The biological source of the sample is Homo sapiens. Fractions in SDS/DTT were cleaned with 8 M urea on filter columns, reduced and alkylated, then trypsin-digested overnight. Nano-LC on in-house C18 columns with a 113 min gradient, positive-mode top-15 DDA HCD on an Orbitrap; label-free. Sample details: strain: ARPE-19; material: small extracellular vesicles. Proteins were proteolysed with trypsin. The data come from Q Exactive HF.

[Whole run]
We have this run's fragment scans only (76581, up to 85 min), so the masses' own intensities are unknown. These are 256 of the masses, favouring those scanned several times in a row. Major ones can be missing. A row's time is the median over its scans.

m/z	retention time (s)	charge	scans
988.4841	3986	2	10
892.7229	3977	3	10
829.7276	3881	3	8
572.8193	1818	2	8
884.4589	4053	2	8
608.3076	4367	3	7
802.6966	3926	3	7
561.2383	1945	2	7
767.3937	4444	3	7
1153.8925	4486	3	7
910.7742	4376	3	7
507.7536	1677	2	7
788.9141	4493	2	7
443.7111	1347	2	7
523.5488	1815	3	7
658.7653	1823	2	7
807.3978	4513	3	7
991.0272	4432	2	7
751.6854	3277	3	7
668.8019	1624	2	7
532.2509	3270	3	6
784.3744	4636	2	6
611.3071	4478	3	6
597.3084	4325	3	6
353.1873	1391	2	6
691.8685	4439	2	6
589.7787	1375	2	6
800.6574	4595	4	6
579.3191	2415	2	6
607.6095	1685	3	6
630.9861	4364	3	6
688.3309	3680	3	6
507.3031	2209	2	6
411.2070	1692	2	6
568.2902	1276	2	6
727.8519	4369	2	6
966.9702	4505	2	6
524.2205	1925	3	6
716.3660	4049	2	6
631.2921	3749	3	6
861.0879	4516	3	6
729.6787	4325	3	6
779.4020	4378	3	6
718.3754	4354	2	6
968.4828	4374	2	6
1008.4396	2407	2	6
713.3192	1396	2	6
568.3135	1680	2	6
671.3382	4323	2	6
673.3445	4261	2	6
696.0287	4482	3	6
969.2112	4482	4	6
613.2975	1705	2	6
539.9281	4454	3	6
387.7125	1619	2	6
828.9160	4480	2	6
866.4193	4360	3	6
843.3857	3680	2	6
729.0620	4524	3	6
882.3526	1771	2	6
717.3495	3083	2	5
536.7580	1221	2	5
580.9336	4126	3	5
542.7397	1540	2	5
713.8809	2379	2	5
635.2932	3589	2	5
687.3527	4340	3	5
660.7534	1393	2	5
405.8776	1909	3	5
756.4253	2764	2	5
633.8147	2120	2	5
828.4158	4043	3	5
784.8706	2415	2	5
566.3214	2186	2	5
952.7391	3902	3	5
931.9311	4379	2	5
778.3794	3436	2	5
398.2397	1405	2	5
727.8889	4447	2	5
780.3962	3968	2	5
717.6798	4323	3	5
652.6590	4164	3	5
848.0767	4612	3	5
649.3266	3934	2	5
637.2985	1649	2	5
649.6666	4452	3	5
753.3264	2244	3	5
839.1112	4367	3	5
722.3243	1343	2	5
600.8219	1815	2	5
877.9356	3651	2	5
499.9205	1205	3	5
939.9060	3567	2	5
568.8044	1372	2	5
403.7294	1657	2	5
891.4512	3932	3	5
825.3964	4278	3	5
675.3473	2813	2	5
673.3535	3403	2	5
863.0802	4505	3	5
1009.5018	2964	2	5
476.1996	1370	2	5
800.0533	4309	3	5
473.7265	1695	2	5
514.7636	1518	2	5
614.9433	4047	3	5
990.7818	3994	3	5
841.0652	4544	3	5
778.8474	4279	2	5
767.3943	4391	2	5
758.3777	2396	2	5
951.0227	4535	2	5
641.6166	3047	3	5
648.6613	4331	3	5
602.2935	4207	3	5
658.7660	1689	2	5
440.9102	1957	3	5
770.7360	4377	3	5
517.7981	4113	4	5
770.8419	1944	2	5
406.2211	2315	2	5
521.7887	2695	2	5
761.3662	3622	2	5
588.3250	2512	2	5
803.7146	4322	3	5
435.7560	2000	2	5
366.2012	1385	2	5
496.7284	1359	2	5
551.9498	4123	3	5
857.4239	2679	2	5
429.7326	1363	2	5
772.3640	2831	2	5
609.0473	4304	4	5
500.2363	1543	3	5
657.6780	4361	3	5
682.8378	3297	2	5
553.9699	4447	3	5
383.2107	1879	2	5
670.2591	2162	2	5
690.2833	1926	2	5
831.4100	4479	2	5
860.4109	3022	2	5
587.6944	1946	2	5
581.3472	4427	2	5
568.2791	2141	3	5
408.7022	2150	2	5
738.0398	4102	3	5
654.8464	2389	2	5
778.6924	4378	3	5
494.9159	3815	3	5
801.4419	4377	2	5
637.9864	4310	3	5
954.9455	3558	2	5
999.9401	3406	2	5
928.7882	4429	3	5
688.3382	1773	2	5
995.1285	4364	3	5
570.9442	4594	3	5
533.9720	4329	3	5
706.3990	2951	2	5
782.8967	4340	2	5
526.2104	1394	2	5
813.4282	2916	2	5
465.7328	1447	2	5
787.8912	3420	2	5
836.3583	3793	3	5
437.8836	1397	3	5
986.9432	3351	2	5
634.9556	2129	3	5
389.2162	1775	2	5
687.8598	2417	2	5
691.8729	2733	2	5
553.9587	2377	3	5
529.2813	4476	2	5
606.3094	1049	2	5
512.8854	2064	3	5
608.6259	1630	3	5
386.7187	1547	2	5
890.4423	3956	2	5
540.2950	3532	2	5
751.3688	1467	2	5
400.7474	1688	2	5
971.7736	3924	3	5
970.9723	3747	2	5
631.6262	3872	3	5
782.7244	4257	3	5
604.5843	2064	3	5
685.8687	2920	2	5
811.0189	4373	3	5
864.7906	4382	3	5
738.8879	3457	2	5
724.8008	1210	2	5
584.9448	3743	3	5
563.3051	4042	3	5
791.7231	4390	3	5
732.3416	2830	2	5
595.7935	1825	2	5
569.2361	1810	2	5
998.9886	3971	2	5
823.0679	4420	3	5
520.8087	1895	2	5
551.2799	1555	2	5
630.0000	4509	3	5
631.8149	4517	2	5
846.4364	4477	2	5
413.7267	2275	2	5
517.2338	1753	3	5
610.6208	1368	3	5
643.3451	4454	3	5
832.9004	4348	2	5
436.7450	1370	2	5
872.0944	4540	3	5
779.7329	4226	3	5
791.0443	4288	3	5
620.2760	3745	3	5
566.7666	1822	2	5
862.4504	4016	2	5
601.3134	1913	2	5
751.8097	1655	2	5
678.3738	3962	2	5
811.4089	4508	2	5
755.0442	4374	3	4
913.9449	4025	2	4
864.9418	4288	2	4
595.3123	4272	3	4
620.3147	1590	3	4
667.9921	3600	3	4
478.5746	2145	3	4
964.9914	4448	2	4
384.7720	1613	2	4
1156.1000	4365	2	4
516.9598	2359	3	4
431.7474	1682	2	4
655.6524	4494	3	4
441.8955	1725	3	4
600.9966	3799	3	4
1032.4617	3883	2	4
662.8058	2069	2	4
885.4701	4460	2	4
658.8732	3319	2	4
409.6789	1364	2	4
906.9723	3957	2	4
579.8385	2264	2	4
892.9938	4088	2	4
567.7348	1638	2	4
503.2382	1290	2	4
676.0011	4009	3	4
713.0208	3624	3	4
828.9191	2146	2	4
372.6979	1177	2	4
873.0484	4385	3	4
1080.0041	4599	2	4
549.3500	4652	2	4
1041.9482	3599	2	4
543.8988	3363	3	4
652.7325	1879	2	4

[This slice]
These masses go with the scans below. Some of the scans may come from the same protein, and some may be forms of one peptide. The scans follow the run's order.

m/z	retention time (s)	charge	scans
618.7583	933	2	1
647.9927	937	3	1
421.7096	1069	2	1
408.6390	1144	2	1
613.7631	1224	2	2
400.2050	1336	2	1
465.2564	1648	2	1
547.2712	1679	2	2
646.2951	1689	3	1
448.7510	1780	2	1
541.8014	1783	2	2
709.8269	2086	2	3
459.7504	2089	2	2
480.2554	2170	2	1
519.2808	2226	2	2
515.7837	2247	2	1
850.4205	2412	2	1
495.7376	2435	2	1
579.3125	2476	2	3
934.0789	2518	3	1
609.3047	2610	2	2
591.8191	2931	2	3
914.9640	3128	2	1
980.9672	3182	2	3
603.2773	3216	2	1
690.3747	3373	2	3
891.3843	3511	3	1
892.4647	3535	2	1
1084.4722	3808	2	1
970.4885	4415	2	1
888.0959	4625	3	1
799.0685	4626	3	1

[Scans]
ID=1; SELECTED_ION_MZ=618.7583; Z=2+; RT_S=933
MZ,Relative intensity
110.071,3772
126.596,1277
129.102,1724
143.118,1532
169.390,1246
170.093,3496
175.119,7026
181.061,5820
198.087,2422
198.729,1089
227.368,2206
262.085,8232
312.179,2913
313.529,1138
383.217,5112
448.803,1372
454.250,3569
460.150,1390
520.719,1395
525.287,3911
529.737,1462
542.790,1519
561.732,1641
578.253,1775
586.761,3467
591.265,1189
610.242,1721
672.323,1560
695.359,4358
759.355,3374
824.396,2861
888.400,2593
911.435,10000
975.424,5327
Match: NM[Oxidation]SESM[Oxidation]AAAHR
P(correct): 99%
Fragment annotation:
imm. H 110.071
y1+ 175.119
b2-CH4SO+ 198.087
b2+ 262.085
y2+ 312.179
y3+ 383.217
y4+ 454.250
b4-H2O+ 460.150
y5+ 525.287
y10-CH4SO++ 529.737
y10++ 561.732
precursor-CH4SO++ 586.761
precursor-NH3++ 610.242
y6+ 672.323
y7-CH4SO+ 695.359
y7+ 759.355
y8-CH4SO+ 824.396
y8+ 888.400
y9-CH4SO+ 911.435
y9+ 975.424

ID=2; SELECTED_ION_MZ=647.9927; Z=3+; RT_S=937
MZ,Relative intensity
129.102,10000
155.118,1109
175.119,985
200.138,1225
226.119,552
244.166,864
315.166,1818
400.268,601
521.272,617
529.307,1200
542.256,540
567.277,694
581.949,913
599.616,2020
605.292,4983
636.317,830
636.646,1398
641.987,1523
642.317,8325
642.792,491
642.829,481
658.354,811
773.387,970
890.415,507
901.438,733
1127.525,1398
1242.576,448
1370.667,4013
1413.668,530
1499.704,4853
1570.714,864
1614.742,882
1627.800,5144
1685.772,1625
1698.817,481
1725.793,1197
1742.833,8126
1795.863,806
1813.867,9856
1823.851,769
Match: KADKESRPENEEERPK
P(correct): 99%
Fragment annotation:
y1-H2O+ 129.102
b2+ 200.138
y2+ 244.166
b3+ 315.166
y3+ 400.268
b9++ 521.272
y4+ 529.307
y15+++ 605.292
precursor-H2O+++ 641.987
y10++ 642.317
y5+ 658.354
y7+ 901.438
y9+ 1127.525
y11+ 1370.667
b12+ 1413.668
y12+ 1499.704
y13+ 1627.800
b14+ 1698.817
y14-NH3+ 1725.793
y14+ 1742.833
b15+ 1795.863
y15+ 1813.867

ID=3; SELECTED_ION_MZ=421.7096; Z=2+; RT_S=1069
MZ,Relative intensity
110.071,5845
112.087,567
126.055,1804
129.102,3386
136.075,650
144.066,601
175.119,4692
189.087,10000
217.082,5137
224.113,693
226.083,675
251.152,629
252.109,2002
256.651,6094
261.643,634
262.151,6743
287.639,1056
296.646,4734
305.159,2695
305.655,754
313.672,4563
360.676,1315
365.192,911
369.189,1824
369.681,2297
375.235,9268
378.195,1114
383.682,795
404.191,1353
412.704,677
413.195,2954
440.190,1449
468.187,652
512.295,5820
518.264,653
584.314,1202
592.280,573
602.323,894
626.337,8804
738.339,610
Match: SENHLSR
P(correct): 99%
Fragment annotation:
imm. H 110.071
imm. R-NH3 112.087
y1+ 175.119
a2+ 189.087
b2+ 217.082
int NH-CO 224.113
b4-NH3++ 226.083
int HL 251.152
int NH 252.109
y4++ 256.651
y2+ 262.151
y5-NH3++ 305.159
y5++ 313.672
int NHL 365.192
y6-H2O++ 369.189
y6-NH3++ 369.681
y3+ 375.235
y6++ 378.195
precursor-H2O++ 412.704
precursor-NH3++ 413.195
a4+ 440.190
b4+ 468.187
y4+ 512.295
y5+ 626.337

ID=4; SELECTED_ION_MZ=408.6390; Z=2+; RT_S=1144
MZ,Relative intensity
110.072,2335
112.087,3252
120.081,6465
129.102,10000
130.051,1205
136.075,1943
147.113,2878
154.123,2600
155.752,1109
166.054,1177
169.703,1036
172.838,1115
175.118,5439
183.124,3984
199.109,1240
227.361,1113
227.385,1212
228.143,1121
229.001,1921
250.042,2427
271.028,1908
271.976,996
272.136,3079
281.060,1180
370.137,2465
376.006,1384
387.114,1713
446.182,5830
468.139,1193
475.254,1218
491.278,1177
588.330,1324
Match: unknown

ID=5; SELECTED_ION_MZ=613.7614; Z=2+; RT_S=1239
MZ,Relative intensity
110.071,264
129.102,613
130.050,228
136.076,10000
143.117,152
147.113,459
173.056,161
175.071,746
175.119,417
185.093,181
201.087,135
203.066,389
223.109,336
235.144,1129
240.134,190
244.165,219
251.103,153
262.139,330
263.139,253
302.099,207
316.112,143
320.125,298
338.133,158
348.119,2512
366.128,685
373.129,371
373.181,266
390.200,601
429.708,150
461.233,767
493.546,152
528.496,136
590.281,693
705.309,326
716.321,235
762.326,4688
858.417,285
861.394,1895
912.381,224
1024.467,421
Match: none found

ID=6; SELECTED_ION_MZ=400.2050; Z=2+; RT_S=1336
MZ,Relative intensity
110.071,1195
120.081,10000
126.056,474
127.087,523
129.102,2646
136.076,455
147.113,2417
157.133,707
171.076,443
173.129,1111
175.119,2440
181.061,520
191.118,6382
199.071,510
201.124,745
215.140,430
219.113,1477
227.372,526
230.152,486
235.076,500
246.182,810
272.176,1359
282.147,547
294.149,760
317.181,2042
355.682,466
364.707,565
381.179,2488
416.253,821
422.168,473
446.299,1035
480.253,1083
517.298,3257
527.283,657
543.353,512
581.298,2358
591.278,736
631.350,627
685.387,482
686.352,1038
Match: AFTVSM[Oxidation]K
P(correct): 99%
Fragment annotation:
imm. F 120.081
y1-H2O+ 129.102
y1+ 147.113
int TV-CO 173.129
a2+ 191.118
int TV 201.124
b2+ 219.113
y2-CH4SO+ 230.152
int SM[Oxidation] 235.076
y5-H2O++ 282.147
y2+ 294.149
y3-CH4SO+ 317.181
y6-H2O++ 355.682
y3+ 381.179
y4-CH4SO+ 416.253
y4+ 480.253
y5-CH4SO+ 517.298
y5+ 581.298

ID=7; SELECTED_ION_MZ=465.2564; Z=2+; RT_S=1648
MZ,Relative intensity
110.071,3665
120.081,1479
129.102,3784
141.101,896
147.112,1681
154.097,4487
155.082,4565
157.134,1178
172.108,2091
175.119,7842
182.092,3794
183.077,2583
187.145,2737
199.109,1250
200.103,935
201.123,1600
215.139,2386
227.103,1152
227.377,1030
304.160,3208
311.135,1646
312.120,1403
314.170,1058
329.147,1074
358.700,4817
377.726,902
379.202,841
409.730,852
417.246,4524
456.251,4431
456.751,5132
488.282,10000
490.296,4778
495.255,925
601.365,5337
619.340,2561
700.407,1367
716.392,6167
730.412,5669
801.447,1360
Match: QAELAIER
P(correct): 99%
Fragment annotation:
a2+ 172.108
y1+ 175.119
b2-H2O+ 182.092
b2-NH3+ 183.077
b2+ 200.103
y2+ 304.160
b3-H2O+ 311.135
b3-NH3+ 312.120
int AEL 314.170
b3+ 329.147
y3+ 417.246
precursor-H2O++ 456.251
precursor-H2O++ iso1 456.751
y4+ 488.282
b5-H2O+ 495.255
y5+ 601.365
y6+ 730.412
y7+ 801.447

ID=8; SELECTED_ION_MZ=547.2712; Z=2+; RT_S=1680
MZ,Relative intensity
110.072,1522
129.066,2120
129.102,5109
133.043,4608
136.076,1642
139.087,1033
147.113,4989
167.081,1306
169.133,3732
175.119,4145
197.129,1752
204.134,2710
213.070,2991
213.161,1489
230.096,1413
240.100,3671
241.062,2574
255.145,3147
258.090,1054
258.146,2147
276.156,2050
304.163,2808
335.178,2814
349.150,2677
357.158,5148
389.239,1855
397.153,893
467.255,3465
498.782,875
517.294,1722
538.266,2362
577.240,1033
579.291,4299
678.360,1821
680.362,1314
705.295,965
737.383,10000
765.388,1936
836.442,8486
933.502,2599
Match: C[Carbamidomethyl]PVGYQLEK
P(correct): 99%
Fragment annotation:
y1-H2O+ 129.102
a1+ 133.043
imm. Y 136.076
y1+ 147.113
int PV-CO 169.133
int PV 197.129
a2+ 230.096
b2+ 258.090
y2-H2O+ 258.146
y2+ 276.156
int GYQ 349.150
b3+ 357.158
y3+ 389.239
y8++ 467.255
y4+ 517.294
precursor-H2O++ 538.266
b5+ 577.240
y5+ 680.362
b6+ 705.295
y6+ 737.383
y7+ 836.442
y8+ 933.502

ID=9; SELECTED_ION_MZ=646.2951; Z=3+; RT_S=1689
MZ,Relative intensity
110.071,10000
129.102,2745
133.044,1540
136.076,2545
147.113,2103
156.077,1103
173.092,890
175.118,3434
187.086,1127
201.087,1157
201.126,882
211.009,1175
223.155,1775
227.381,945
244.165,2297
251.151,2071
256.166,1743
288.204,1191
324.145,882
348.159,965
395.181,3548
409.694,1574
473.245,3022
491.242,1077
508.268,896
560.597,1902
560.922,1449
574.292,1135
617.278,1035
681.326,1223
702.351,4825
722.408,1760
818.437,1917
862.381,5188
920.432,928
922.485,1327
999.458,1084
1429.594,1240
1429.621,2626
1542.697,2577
Match: AWHLAETEHC[Carbamidomethyl]GATPSNR
P(correct): 99%
Fragment annotation:
imm. H 110.071
imm. C(cam) 133.044
int AT 173.092
y1+ 175.118
int AE 201.087
int HL-CO 223.155
int HL 251.151
int WH 324.145
b3+ 395.181
y4+ 473.245
b4+ 508.268
y5+ 574.292
y7+ 702.351
y8+ 862.381
b8-H2O+ 920.432
y13+ 1429.621
y14+ 1542.697

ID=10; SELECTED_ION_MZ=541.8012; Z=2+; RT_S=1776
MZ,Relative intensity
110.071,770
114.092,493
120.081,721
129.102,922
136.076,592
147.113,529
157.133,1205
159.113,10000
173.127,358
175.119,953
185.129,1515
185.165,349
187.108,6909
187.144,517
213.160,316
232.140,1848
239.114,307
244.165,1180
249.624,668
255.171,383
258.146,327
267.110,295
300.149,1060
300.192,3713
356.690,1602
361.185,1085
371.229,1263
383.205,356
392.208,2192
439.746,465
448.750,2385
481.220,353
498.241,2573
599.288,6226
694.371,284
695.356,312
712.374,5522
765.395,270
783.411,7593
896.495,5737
Match: SVLALTHEGR
P(correct): 99%
Fragment annotation:
imm. H 110.071
int LA-CO 157.133
a2+ 159.113
y1+ 175.119
int LA 185.129
int VL-CO 185.165
b2+ 187.108
int VL 213.160
y2+ 232.140
int TH 239.114
int HE 267.110
y5++ 300.149
b3+ 300.192
y6++ 356.690
y3+ 361.185
b4+ 371.229
y7-H2O++ 383.205
y7++ 392.208
y8-H2O++ 439.746
y8++ 448.750
y4-NH3+ 481.220
y4+ 498.241
y5+ 599.288
y6-H2O+ 694.371
y6-NH3+ 695.356
y6+ 712.374
y7-H2O+ 765.395
y7+ 783.411
y8+ 896.495

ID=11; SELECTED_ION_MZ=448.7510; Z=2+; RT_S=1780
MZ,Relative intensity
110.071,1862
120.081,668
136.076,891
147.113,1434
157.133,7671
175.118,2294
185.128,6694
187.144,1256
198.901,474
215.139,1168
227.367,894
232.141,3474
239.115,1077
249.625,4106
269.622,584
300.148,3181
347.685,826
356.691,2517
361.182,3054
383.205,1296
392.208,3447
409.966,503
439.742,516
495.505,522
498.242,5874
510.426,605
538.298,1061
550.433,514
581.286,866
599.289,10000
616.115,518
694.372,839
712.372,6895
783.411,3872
Compared with scan 10, this peptide measures about 186.10 Da lighter. Shared peaks include that scan's y3+, y4+, y5+, y5++, y6+, y6++, y7+ and y7++. Shifted by that mass: scan 10's b4+ to 185.128 (b2+ here).
Match: LALTHEGR
P(correct): 99%
Fragment annotation:
imm. H 110.071
a2+ 157.133
y1+ 175.118
b2+ 185.128
int LT-CO 187.144
int LT 215.139
y2+ 232.141
int TH 239.115
y4++ 249.625
y5++ 300.148
y6-H2O++ 347.685
y6++ 356.691
y3+ 361.182
y7-H2O++ 383.205
y7++ 392.208
precursor-H2O++ 439.742
y4+ 498.242
y5-H2O+ 581.286
y5+ 599.289
y6-H2O+ 694.372
y6+ 712.372
y7+ 783.411

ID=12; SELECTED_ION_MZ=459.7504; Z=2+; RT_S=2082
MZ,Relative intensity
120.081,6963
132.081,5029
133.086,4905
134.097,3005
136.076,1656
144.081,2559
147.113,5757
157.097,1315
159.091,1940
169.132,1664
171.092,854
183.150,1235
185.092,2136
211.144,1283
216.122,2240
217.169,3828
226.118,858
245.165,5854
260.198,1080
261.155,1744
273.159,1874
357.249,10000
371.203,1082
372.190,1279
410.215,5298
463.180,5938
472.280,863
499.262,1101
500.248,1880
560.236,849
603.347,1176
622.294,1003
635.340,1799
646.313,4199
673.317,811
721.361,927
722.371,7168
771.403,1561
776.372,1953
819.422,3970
Match: VPSYDPLK
P(correct): 99%
Fragment annotation:
imm. Y 136.076
y1+ 147.113
a2+ 169.132
y2+ 260.198
y3+ 357.249
y7++ 410.215
int PSYD 463.180
y4+ 472.280
int PSYDP 560.236
y5+ 635.340
int PSYDPL 673.317
y6+ 722.371
y7+ 819.422

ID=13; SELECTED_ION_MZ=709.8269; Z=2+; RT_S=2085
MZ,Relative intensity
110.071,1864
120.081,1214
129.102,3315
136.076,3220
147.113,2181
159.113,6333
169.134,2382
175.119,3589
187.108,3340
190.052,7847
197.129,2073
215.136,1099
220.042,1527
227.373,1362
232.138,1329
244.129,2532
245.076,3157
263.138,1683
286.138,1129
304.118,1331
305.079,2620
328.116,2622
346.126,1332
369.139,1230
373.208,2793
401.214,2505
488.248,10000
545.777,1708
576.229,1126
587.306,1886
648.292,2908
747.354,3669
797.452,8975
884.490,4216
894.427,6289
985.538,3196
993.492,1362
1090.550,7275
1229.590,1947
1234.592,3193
Match: [Acetyl]-M[Oxidation]DETSPLVSPER
P(correct): 99%
Fragment annotation:
y1+ 175.119
b1+ 190.052
int TSP 286.138
b2+ 305.079
int DET-H2O 328.116
int DET 346.126
y3+ 401.214
y4+ 488.248
y5+ 587.306
y7+ 797.452
y8+ 884.490
y9+ 985.538
y11+ 1229.590

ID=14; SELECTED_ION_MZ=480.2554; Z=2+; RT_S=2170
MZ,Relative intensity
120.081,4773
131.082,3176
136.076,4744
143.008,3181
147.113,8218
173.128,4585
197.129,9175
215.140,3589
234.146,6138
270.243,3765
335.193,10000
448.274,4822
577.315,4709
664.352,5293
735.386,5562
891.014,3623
Match: [Gln->pyro-Glu]-QLASEITSK
P(correct): 99%
Fragment annotation:
y1+ 147.113
a2+ 197.129
int IT 215.140
y2+ 234.146
y3+ 335.193
y4+ 448.274
y5+ 577.315
y6+ 664.352
y7+ 735.386

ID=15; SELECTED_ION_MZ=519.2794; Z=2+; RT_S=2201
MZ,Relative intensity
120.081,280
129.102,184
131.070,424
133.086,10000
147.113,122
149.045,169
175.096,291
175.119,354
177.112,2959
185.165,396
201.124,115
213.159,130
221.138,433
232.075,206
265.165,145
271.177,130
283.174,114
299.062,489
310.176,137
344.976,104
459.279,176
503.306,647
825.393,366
Match: LVDLTGEYK
P(correct): 90%
Fragment annotation:
y1-H2O+ 129.102
y1+ 147.113
a2+ 185.165
b2+ 213.159
y2+ 310.176
y7+ 825.393

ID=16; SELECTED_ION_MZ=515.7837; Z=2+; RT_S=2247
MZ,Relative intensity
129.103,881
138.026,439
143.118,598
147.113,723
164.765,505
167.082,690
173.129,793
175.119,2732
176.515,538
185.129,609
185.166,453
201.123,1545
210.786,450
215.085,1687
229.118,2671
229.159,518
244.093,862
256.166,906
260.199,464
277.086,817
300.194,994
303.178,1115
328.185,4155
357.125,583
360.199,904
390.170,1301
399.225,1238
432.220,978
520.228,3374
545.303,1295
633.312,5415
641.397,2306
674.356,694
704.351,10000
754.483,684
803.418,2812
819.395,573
Match: M[Oxidation]ELPAVNLK
P(correct): 65%
Fragment annotation:
y1-H2O+ 129.103
y1+ 147.113
y2+ 260.199
b2+ 277.086
b3+ 390.170
y6+ 641.397
y7+ 754.483

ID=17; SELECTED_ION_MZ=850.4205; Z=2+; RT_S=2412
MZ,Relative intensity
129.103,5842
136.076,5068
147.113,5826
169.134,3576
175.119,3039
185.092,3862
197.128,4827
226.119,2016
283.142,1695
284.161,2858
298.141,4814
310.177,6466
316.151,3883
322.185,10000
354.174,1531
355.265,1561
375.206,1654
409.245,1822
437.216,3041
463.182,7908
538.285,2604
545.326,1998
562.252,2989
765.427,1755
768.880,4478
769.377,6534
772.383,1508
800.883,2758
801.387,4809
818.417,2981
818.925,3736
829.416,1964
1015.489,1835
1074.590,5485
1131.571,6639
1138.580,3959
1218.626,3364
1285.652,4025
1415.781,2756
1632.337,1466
Relative to scan 12, this peptide measures about 781.34 Da heavier. Shared peaks include scan 12's y1+. Moved by the same mass, divided by the ion's charge: that scan's y3+ to 1138.580 (y9+ here), y7++ to 800.883 (y13++ here).
Match: VPSYDPLKM[Oxidation]DEVYK
P(correct): 90%
Fragment annotation:
y1-H2O+ 129.103
imm. Y 136.076
y1+ 147.113
a2+ 169.134
b2+ 197.128
b3+ 284.161
y2+ 310.177
y3+ 409.245
int PSYD 463.182
y4+ 538.285
b5+ 562.252
y13-CH4SO++ 768.880
y13-CH4SO++ iso1 769.377
b7+ 772.383
y13++ 800.883
y13++ iso1 801.387
precursor-CH4SO++ 818.417
precursor-CH4SO++ iso1 818.925
y9-CH4SO+ 1074.590
y9+ 1138.580

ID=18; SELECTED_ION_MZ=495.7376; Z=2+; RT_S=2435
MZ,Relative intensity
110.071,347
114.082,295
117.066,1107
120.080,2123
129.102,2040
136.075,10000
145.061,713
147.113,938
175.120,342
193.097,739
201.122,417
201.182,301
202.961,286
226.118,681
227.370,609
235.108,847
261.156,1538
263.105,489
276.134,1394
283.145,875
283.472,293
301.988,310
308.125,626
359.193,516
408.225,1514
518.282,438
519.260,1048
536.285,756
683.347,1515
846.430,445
Match: SGYFQFNK
P(correct): 99%
Fragment annotation:
a2+ 117.066
imm. F 120.080
y1-H2O+ 129.102
imm. Y 136.075
b2+ 145.061
y1+ 147.113
y2+ 261.156
int FQ 276.134
b3+ 308.125
y3+ 408.225
y4-NH3+ 519.260
y4+ 536.285
y5+ 683.347

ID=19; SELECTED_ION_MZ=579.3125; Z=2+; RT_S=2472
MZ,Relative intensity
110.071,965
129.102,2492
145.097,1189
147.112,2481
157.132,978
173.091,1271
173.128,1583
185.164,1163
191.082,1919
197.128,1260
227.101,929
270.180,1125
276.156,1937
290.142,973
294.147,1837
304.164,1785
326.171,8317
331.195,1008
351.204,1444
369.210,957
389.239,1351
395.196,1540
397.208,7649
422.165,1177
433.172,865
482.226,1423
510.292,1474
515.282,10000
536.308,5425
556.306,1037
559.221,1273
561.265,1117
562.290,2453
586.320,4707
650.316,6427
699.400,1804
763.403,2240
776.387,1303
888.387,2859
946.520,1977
Match: KTSTPSPQPSK
P(correct): 90%
Fragment annotation:
y1-H2O+ 129.102
y1+ 147.112
y3+ 331.195
b5+ 515.282
y5+ 556.306

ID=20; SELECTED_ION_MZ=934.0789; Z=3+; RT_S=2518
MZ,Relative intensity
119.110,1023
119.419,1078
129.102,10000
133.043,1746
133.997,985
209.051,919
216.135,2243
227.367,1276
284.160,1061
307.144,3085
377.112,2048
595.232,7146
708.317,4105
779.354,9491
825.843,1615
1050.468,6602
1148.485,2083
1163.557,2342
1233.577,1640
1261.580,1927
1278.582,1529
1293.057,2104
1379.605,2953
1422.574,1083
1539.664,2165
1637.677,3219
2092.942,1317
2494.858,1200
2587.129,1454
Match: KSPEC[Carbamidomethyl]DKDTSIC[Carbamidomethyl]TDLDGVALC[Carbamidomethyl]QC[Carbamidomethyl]K
P(correct): 90%
Fragment annotation:
y1-H2O+ 129.102
imm. C(cam) 133.043
b2+ 216.135
y2+ 307.144
int C[Carbamidomethyl]TD 377.112
y4+ 595.232
y5+ 708.317
y6+ 779.354
y9+ 1050.468
b10+ 1148.485
y10+ 1163.557
a11+ 1233.577
b11+ 1261.580
y11+ 1278.582
y22++ 1293.057
y13+ 1539.664
b14+ 1637.677

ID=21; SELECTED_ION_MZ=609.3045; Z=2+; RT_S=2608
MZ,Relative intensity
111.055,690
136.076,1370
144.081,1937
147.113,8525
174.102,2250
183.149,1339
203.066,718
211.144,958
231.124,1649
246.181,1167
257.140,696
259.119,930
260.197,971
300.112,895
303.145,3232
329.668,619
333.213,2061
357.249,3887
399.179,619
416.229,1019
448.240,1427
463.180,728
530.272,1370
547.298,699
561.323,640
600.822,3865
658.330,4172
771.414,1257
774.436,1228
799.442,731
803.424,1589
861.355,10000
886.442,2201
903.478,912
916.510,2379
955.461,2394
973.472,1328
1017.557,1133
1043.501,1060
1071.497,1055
Against scan 12, the neutral mass is about 299.11 Da heavier. Recurring here: that scan's y1+, y2+ and y3+.
Match: C[Pyro-carbamidomethyl]RVPSYDPLK
P(correct): 55%
Fragment annotation:
imm. Y 136.076
y1+ 147.113
y2+ 260.197
b2+ 300.112
y3+ 357.249
b3+ 399.179
int PSYD 463.180
b7+ 861.355
a9+ 1043.501
b9+ 1071.497

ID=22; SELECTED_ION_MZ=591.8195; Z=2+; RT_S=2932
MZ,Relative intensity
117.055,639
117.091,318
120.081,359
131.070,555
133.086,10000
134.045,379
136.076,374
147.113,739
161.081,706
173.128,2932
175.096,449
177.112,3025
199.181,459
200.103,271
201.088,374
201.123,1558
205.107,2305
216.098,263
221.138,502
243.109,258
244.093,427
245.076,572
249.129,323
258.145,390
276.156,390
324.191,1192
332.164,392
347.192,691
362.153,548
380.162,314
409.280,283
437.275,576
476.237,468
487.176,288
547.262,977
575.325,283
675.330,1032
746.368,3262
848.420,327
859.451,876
Match: [Gln->pyro-Glu]-QVLLAQAEAEK
P(correct): 99%
Fragment annotation:
y1+ 147.113
y2-H2O+ 258.145
y2+ 276.156
b3+ 324.191
y3+ 347.192
a4+ 409.280
b4+ 437.275
y4+ 476.237
y6+ 675.330
y7+ 746.368
y8+ 859.451

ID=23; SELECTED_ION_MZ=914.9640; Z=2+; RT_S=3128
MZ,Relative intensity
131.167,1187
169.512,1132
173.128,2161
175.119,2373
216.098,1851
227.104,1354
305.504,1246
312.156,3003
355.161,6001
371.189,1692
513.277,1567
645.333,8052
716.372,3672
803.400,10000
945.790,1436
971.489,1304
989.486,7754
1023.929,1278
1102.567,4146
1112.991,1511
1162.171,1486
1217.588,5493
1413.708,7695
Match: VTTNPVDLWSAPSSQAR
P(correct): 99%
Fragment annotation:
a2+ 173.128
y1+ 175.119
int TN 216.098
int PVD 312.156
b5+ 513.277
y6+ 645.333
y7+ 716.372
y8+ 803.400
y9-H2O+ 971.489
y9+ 989.486
y10+ 1102.567
y11+ 1217.588
y13+ 1413.708

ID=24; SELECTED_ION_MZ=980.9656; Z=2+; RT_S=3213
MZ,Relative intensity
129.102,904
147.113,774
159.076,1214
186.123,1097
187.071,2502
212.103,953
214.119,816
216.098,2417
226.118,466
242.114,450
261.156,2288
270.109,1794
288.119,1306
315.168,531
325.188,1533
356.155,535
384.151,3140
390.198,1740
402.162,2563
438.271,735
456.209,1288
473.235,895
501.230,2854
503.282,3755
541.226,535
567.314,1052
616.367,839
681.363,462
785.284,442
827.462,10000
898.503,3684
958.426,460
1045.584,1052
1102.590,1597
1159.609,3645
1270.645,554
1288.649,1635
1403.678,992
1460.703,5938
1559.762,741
Match: DATNVGDEGGFAPNILENK
P(correct): 99%
Fragment annotation:
y1-H2O+ 129.102
y1+ 147.113
a2+ 159.076
int NV-CO 186.123
b2+ 187.071
int PN 212.103
int NV 214.119
int TN 216.098
y2+ 261.156
b3-H2O+ 270.109
b3+ 288.119
int TNV 315.168
int PNI 325.188
b4-H2O+ 384.151
y3+ 390.198
b4+ 402.162
int PNIL 438.271
a5+ 473.235
b5+ 501.230
y4+ 503.282
b6-NH3+ 541.226
int PNILE 567.314
y5+ 616.367
y7+ 827.462
y8+ 898.503
y10+ 1102.590
y11+ 1159.609
y12-H2O+ 1270.645
y12+ 1288.649
y13+ 1403.678
y14+ 1460.703
y15+ 1559.762

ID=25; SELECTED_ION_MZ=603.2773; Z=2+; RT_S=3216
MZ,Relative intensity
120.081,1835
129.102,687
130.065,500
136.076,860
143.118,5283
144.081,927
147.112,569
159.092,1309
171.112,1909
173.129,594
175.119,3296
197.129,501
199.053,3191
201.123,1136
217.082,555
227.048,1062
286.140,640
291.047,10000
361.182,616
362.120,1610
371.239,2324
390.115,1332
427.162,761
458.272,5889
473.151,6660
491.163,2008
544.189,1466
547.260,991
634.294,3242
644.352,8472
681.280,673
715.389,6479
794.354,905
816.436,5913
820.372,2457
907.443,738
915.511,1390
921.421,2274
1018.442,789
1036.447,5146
Match: C[Pyro-carbamidomethyl]M[Oxidation]VTAWSPVR
P(correct): 90%
Fragment annotation:
imm. W 159.092
int VT-CO 173.129
y1+ 175.119
int PV 197.129
int VT 201.123
b2-CH4SO+ 227.048
b2+ 291.047
a3+ 362.120
y3+ 371.239
b3+ 390.115
b4-CH4SO+ 427.162
y4+ 458.272
b4-H2O+ 473.151
b4+ 491.163
b5-H2O+ 544.189
y5+ 644.352
y6+ 715.389
y7+ 816.436
y8+ 915.511

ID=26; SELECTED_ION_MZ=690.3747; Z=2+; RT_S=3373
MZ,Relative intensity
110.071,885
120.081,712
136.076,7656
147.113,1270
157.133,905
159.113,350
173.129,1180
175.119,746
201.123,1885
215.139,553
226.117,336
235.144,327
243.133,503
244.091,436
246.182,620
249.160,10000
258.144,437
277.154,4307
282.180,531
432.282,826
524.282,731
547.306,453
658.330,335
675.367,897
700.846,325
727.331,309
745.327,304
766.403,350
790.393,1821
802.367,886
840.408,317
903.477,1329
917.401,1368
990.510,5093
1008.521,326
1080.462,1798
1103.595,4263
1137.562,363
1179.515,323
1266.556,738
Match: YIISLDQDSVVK
P(correct): 99%
Fragment annotation:
imm. Y 136.076
y1+ 147.113
int IS-CO 173.129
int IS 201.123
int DQ 244.091
y2+ 246.182
a2+ 249.160
b2+ 277.154
y4+ 432.282
y5+ 547.306
y6+ 675.367
y7+ 790.393
y8+ 903.477
y9+ 990.510
y10+ 1103.595

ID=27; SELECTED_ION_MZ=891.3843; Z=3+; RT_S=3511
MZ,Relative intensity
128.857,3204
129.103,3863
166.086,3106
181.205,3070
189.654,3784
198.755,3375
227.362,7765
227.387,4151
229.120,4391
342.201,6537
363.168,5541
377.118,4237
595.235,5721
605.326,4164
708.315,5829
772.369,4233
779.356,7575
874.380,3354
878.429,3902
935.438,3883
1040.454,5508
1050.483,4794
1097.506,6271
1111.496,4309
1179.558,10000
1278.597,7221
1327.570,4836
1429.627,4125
Against scan 20, the neutral mass is about 128.08 Da lighter. The peaks in common include scan 20's y4+, y5+, y6+, y9+ and y11+.
Match: SPEC[Carbamidomethyl]DKDTSIC[Carbamidomethyl]TDLDGVALC[Carbamidomethyl]QC[Carbamidomethyl]K
P(correct): 90%
Fragment annotation:
y1-H2O+ 129.103
y4+ 595.235
y5+ 708.315
y6+ 779.356
y7+ 878.429
y8+ 935.438
y9+ 1050.483
y11+ 1278.597

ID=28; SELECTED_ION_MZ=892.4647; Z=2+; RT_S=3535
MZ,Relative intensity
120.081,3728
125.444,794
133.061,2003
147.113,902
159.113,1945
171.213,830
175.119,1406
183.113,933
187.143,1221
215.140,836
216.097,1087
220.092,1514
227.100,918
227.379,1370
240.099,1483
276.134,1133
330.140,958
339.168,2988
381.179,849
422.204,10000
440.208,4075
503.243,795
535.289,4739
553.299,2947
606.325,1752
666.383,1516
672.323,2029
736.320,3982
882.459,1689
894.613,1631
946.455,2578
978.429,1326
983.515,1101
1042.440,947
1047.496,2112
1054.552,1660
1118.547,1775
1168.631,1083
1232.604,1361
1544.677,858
Match: [Gln->pyro-Glu]-QQVTILATPLPEESM[Oxidation]K
P(correct): 99%
Fragment annotation:
y1+ 147.113
int TI-CO 187.143
int TI 215.140
b2+ 240.099
b3+ 339.168
y3+ 381.179
b4-H2O+ 422.204
b4+ 440.208
b5-H2O+ 535.289
b5+ 553.299
b6+ 666.383
y6-CH4SO+ 672.323
y6+ 736.320
y8-CH4SO+ 882.459
y8+ 946.455
y9+ 1047.496
y10+ 1118.547

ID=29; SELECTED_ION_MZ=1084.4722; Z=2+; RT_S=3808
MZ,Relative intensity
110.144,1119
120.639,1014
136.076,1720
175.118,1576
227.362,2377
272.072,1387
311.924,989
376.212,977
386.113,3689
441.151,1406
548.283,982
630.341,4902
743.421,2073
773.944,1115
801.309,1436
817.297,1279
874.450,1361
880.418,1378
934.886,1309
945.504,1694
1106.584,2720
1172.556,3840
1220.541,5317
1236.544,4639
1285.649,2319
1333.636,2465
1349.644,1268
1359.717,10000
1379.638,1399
Match: EC[Carbamidomethyl]NM[Oxidation]GNLIC[Carbamidomethyl]DAMINNNLR
P(correct): 90%
Fragment annotation:
y1+ 175.118
b2-H2O+ 272.072
b3-H2O+ 386.113
y5+ 630.341
y6+ 743.421
b7-H2O+ 817.297
y7+ 874.450
y8+ 945.504
y10+ 1220.541
y11+ 1333.636

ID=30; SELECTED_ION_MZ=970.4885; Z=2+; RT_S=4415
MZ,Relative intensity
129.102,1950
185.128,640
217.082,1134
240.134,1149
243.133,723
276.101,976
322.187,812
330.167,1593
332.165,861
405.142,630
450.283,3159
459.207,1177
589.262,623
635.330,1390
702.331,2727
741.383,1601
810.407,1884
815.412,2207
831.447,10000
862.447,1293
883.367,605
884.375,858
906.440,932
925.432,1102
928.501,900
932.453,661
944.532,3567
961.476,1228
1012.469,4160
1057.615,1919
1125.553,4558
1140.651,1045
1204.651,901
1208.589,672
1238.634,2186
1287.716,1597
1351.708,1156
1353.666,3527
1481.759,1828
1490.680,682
Match: TDLEKDIISDTSGDFRK
P(correct): 90%
Fragment annotation:
y1-H2O+ 129.102
b2+ 217.082
int LE 243.133
b3+ 330.167
y3+ 450.283
b4+ 459.207
b6+ 702.331
y13++ 741.383
y7+ 810.407
b7+ 815.412
y15++ 862.447
y8+ 925.432
b8+ 928.501
precursor-H2O++ 961.476
y9+ 1012.469
y10+ 1125.553
y11+ 1238.634
y12+ 1353.666
y13+ 1481.759
b14+ 1490.680

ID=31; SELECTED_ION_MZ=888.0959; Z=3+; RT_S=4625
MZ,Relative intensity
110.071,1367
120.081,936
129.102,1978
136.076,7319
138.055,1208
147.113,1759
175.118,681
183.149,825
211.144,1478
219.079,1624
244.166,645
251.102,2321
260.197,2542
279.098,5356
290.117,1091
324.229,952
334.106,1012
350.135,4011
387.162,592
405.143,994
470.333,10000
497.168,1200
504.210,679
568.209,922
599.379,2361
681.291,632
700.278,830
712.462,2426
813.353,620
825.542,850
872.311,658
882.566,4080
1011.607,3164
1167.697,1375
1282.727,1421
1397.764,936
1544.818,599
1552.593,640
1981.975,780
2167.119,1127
Match: YDAM[Oxidation]ALGNHEFDN[Deamidated]GVEGLIEPLLK
P(correct): 99%
Fragment annotation:
imm. H 110.071
imm. F 120.081
y1-H2O+ 129.102
imm. Y 136.076
y1+ 147.113
int PL-CO 183.149
int PL 211.144
int AM[Oxidation] 219.079
a2+ 251.102
y2+ 260.197
b2+ 279.098
int AM[Oxidation]A 290.117
int PLL 324.229
int DAM[Oxidation] 334.106
b3+ 350.135
int DAM[Oxidation]A 405.143
y4+ 470.333
b4+ 497.168
b5-CH4SO+ 504.210
b5+ 568.209
y5+ 599.379
b6+ 681.291
y6+ 712.462
y7+ 825.542
y8+ 882.566
y9+ 1011.607
y11+ 1167.697
y12+ 1282.727
y13+ 1397.764
y14+ 1544.818
b14+ 1552.593
y18+ 1981.975

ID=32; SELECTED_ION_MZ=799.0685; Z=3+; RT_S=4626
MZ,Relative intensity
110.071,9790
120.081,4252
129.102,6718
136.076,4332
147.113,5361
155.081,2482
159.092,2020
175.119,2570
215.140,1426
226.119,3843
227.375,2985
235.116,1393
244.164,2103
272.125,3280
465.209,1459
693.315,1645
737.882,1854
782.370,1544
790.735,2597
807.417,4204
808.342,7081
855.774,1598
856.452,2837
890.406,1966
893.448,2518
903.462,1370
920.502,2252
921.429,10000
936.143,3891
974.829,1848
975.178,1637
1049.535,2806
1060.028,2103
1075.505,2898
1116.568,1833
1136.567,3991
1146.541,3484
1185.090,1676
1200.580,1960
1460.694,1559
Match: [Formyl]-AVEHLDDLPGALSELSDLHAHK
P(correct): 55%
Fragment annotation:
imm. H 110.071
y1-H2O+ 129.102
y1+ 147.113
int PG 155.081
int PGA 226.119
b4+ 465.209
b6+ 693.315
y14++ 737.882
y7+ 807.417
b7+ 808.342
y8-NH3+ 903.462
y8+ 920.502
b8+ 921.429
y9+ 1049.535
b10+ 1075.505
y10+ 1136.567
b11+ 1146.541

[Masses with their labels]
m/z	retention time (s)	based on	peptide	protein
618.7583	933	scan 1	NM[Oxidation]SESM[Oxidation]AAAHR	NDFIP2
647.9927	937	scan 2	KADKESRPENEEERPK	RP2
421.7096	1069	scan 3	SENHLSR	TM4SF1
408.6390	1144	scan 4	unknown	-
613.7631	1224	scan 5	unknown	-
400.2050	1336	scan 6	AFTVSM[Oxidation]K	NPC1
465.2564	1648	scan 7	QAELAIER	PI4K2A
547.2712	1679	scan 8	C[Carbamidomethyl]PVGYQLEK	HEG1
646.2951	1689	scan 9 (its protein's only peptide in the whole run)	AWHLAETEHC[Carbamidomethyl]GATPSNR	LTBR (rests on one peptide)
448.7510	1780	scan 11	LALTHEGR	PTGFRN
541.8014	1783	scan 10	SVLALTHEGR	PTGFRN
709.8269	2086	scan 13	[Acetyl]-M[Oxidation]DETSPLVSPER	PI4K2A
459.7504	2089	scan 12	VPSYDPLK	NT5E
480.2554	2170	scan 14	[Gln->pyro-Glu]-QLASEITSK	CLUAP1
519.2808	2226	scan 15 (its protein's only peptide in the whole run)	LVDLTGEYK	SLC16A7 (rests on one peptide)
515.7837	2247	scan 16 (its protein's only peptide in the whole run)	M[Oxidation]ELPAVNLK (uncertain)	AGTRAP, if the peptide is right (rests on one peptide)
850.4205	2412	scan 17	VPSYDPLKM[Oxidation]DEVYK	NT5E
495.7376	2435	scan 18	SGYFQFNK	HEG1
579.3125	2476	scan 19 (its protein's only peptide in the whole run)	KTSTPSPQPSK	SMC5 (rests on one peptide)
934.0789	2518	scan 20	KSPEC[Carbamidomethyl]DKDTSIC[Carbamidomethyl]TDLDGVALC[Carbamidomethyl]QC[Carbamidomethyl]K	HEG1
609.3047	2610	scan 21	C[Pyro-carbamidomethyl]RVPSYDPLK (uncertain)	NT5E, if the peptide is right
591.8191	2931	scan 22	[Gln->pyro-Glu]-QVLLAQAEAEK	FLOT2
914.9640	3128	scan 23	VTTNPVDLWSAPSSQAR	NPC1
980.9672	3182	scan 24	DATNVGDEGGFAPNILENK	ENO1
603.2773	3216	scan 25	C[Pyro-carbamidomethyl]M[Oxidation]VTAWSPVR	PTGFRN
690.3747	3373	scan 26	YIISLDQDSVVK	PTGFRN
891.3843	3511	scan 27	SPEC[Carbamidomethyl]DKDTSIC[Carbamidomethyl]TDLDGVALC[Carbamidomethyl]QC[Carbamidomethyl]K	HEG1
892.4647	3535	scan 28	[Gln->pyro-Glu]-QQVTILATPLPEESM[Oxidation]K	STX4
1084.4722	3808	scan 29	EC[Carbamidomethyl]NM[Oxidation]GNLIC[Carbamidomethyl]DAMINNNLR	NT5E
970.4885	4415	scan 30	TDLEKDIISDTSGDFRK	ANXA2 (or a close relative)
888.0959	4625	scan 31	YDAM[Oxidation]ALGNHEFDN[Deamidated]GVEGLIEPLLK	NT5E
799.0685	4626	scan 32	[Formyl]-AVEHLDDLPGALSELSDLHAHK (uncertain)	HBA of Bos taurus (or a close relative), a contaminant, if the peptide is right

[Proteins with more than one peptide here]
- Scans 6 and 23: 2 peptides of NPC intracellular cholesterol transporter 1 (NPC1, O15118). These scans cover residues 373-389 and 1174-1180 of its 1278 residues.
- Scans 7 and 13: 2 peptides of Phosphatidylinositol 4-kinase type 2-alpha (PI4K2A, Q9BTU6). These scans cover residues 1-12 and 116-123 of its 479 residues.
- Scans 8, 18, 20 and 27: 4 peptides of Protein HEG homolog 1 (HEG1, Q9ULI3). These scans cover residues 1051-1059 and 1180-1211 of its 1381 residues.
- Scans 10, 11, 25 and 26: 4 peptides of Prostaglandin F2 receptor negative regulator (PTGFRN, Q9P2B2). These scans cover residues 195-204, 604-615 and 655-664 of its 879 residues.
- Scans 12, 17, 29 and 31: 4 peptides of 5'-nucleotidase (NT5E, P21589). These scans cover residues 110-133, 357-374 and 481-494 of its 574 residues. Scan 21 may belong here too.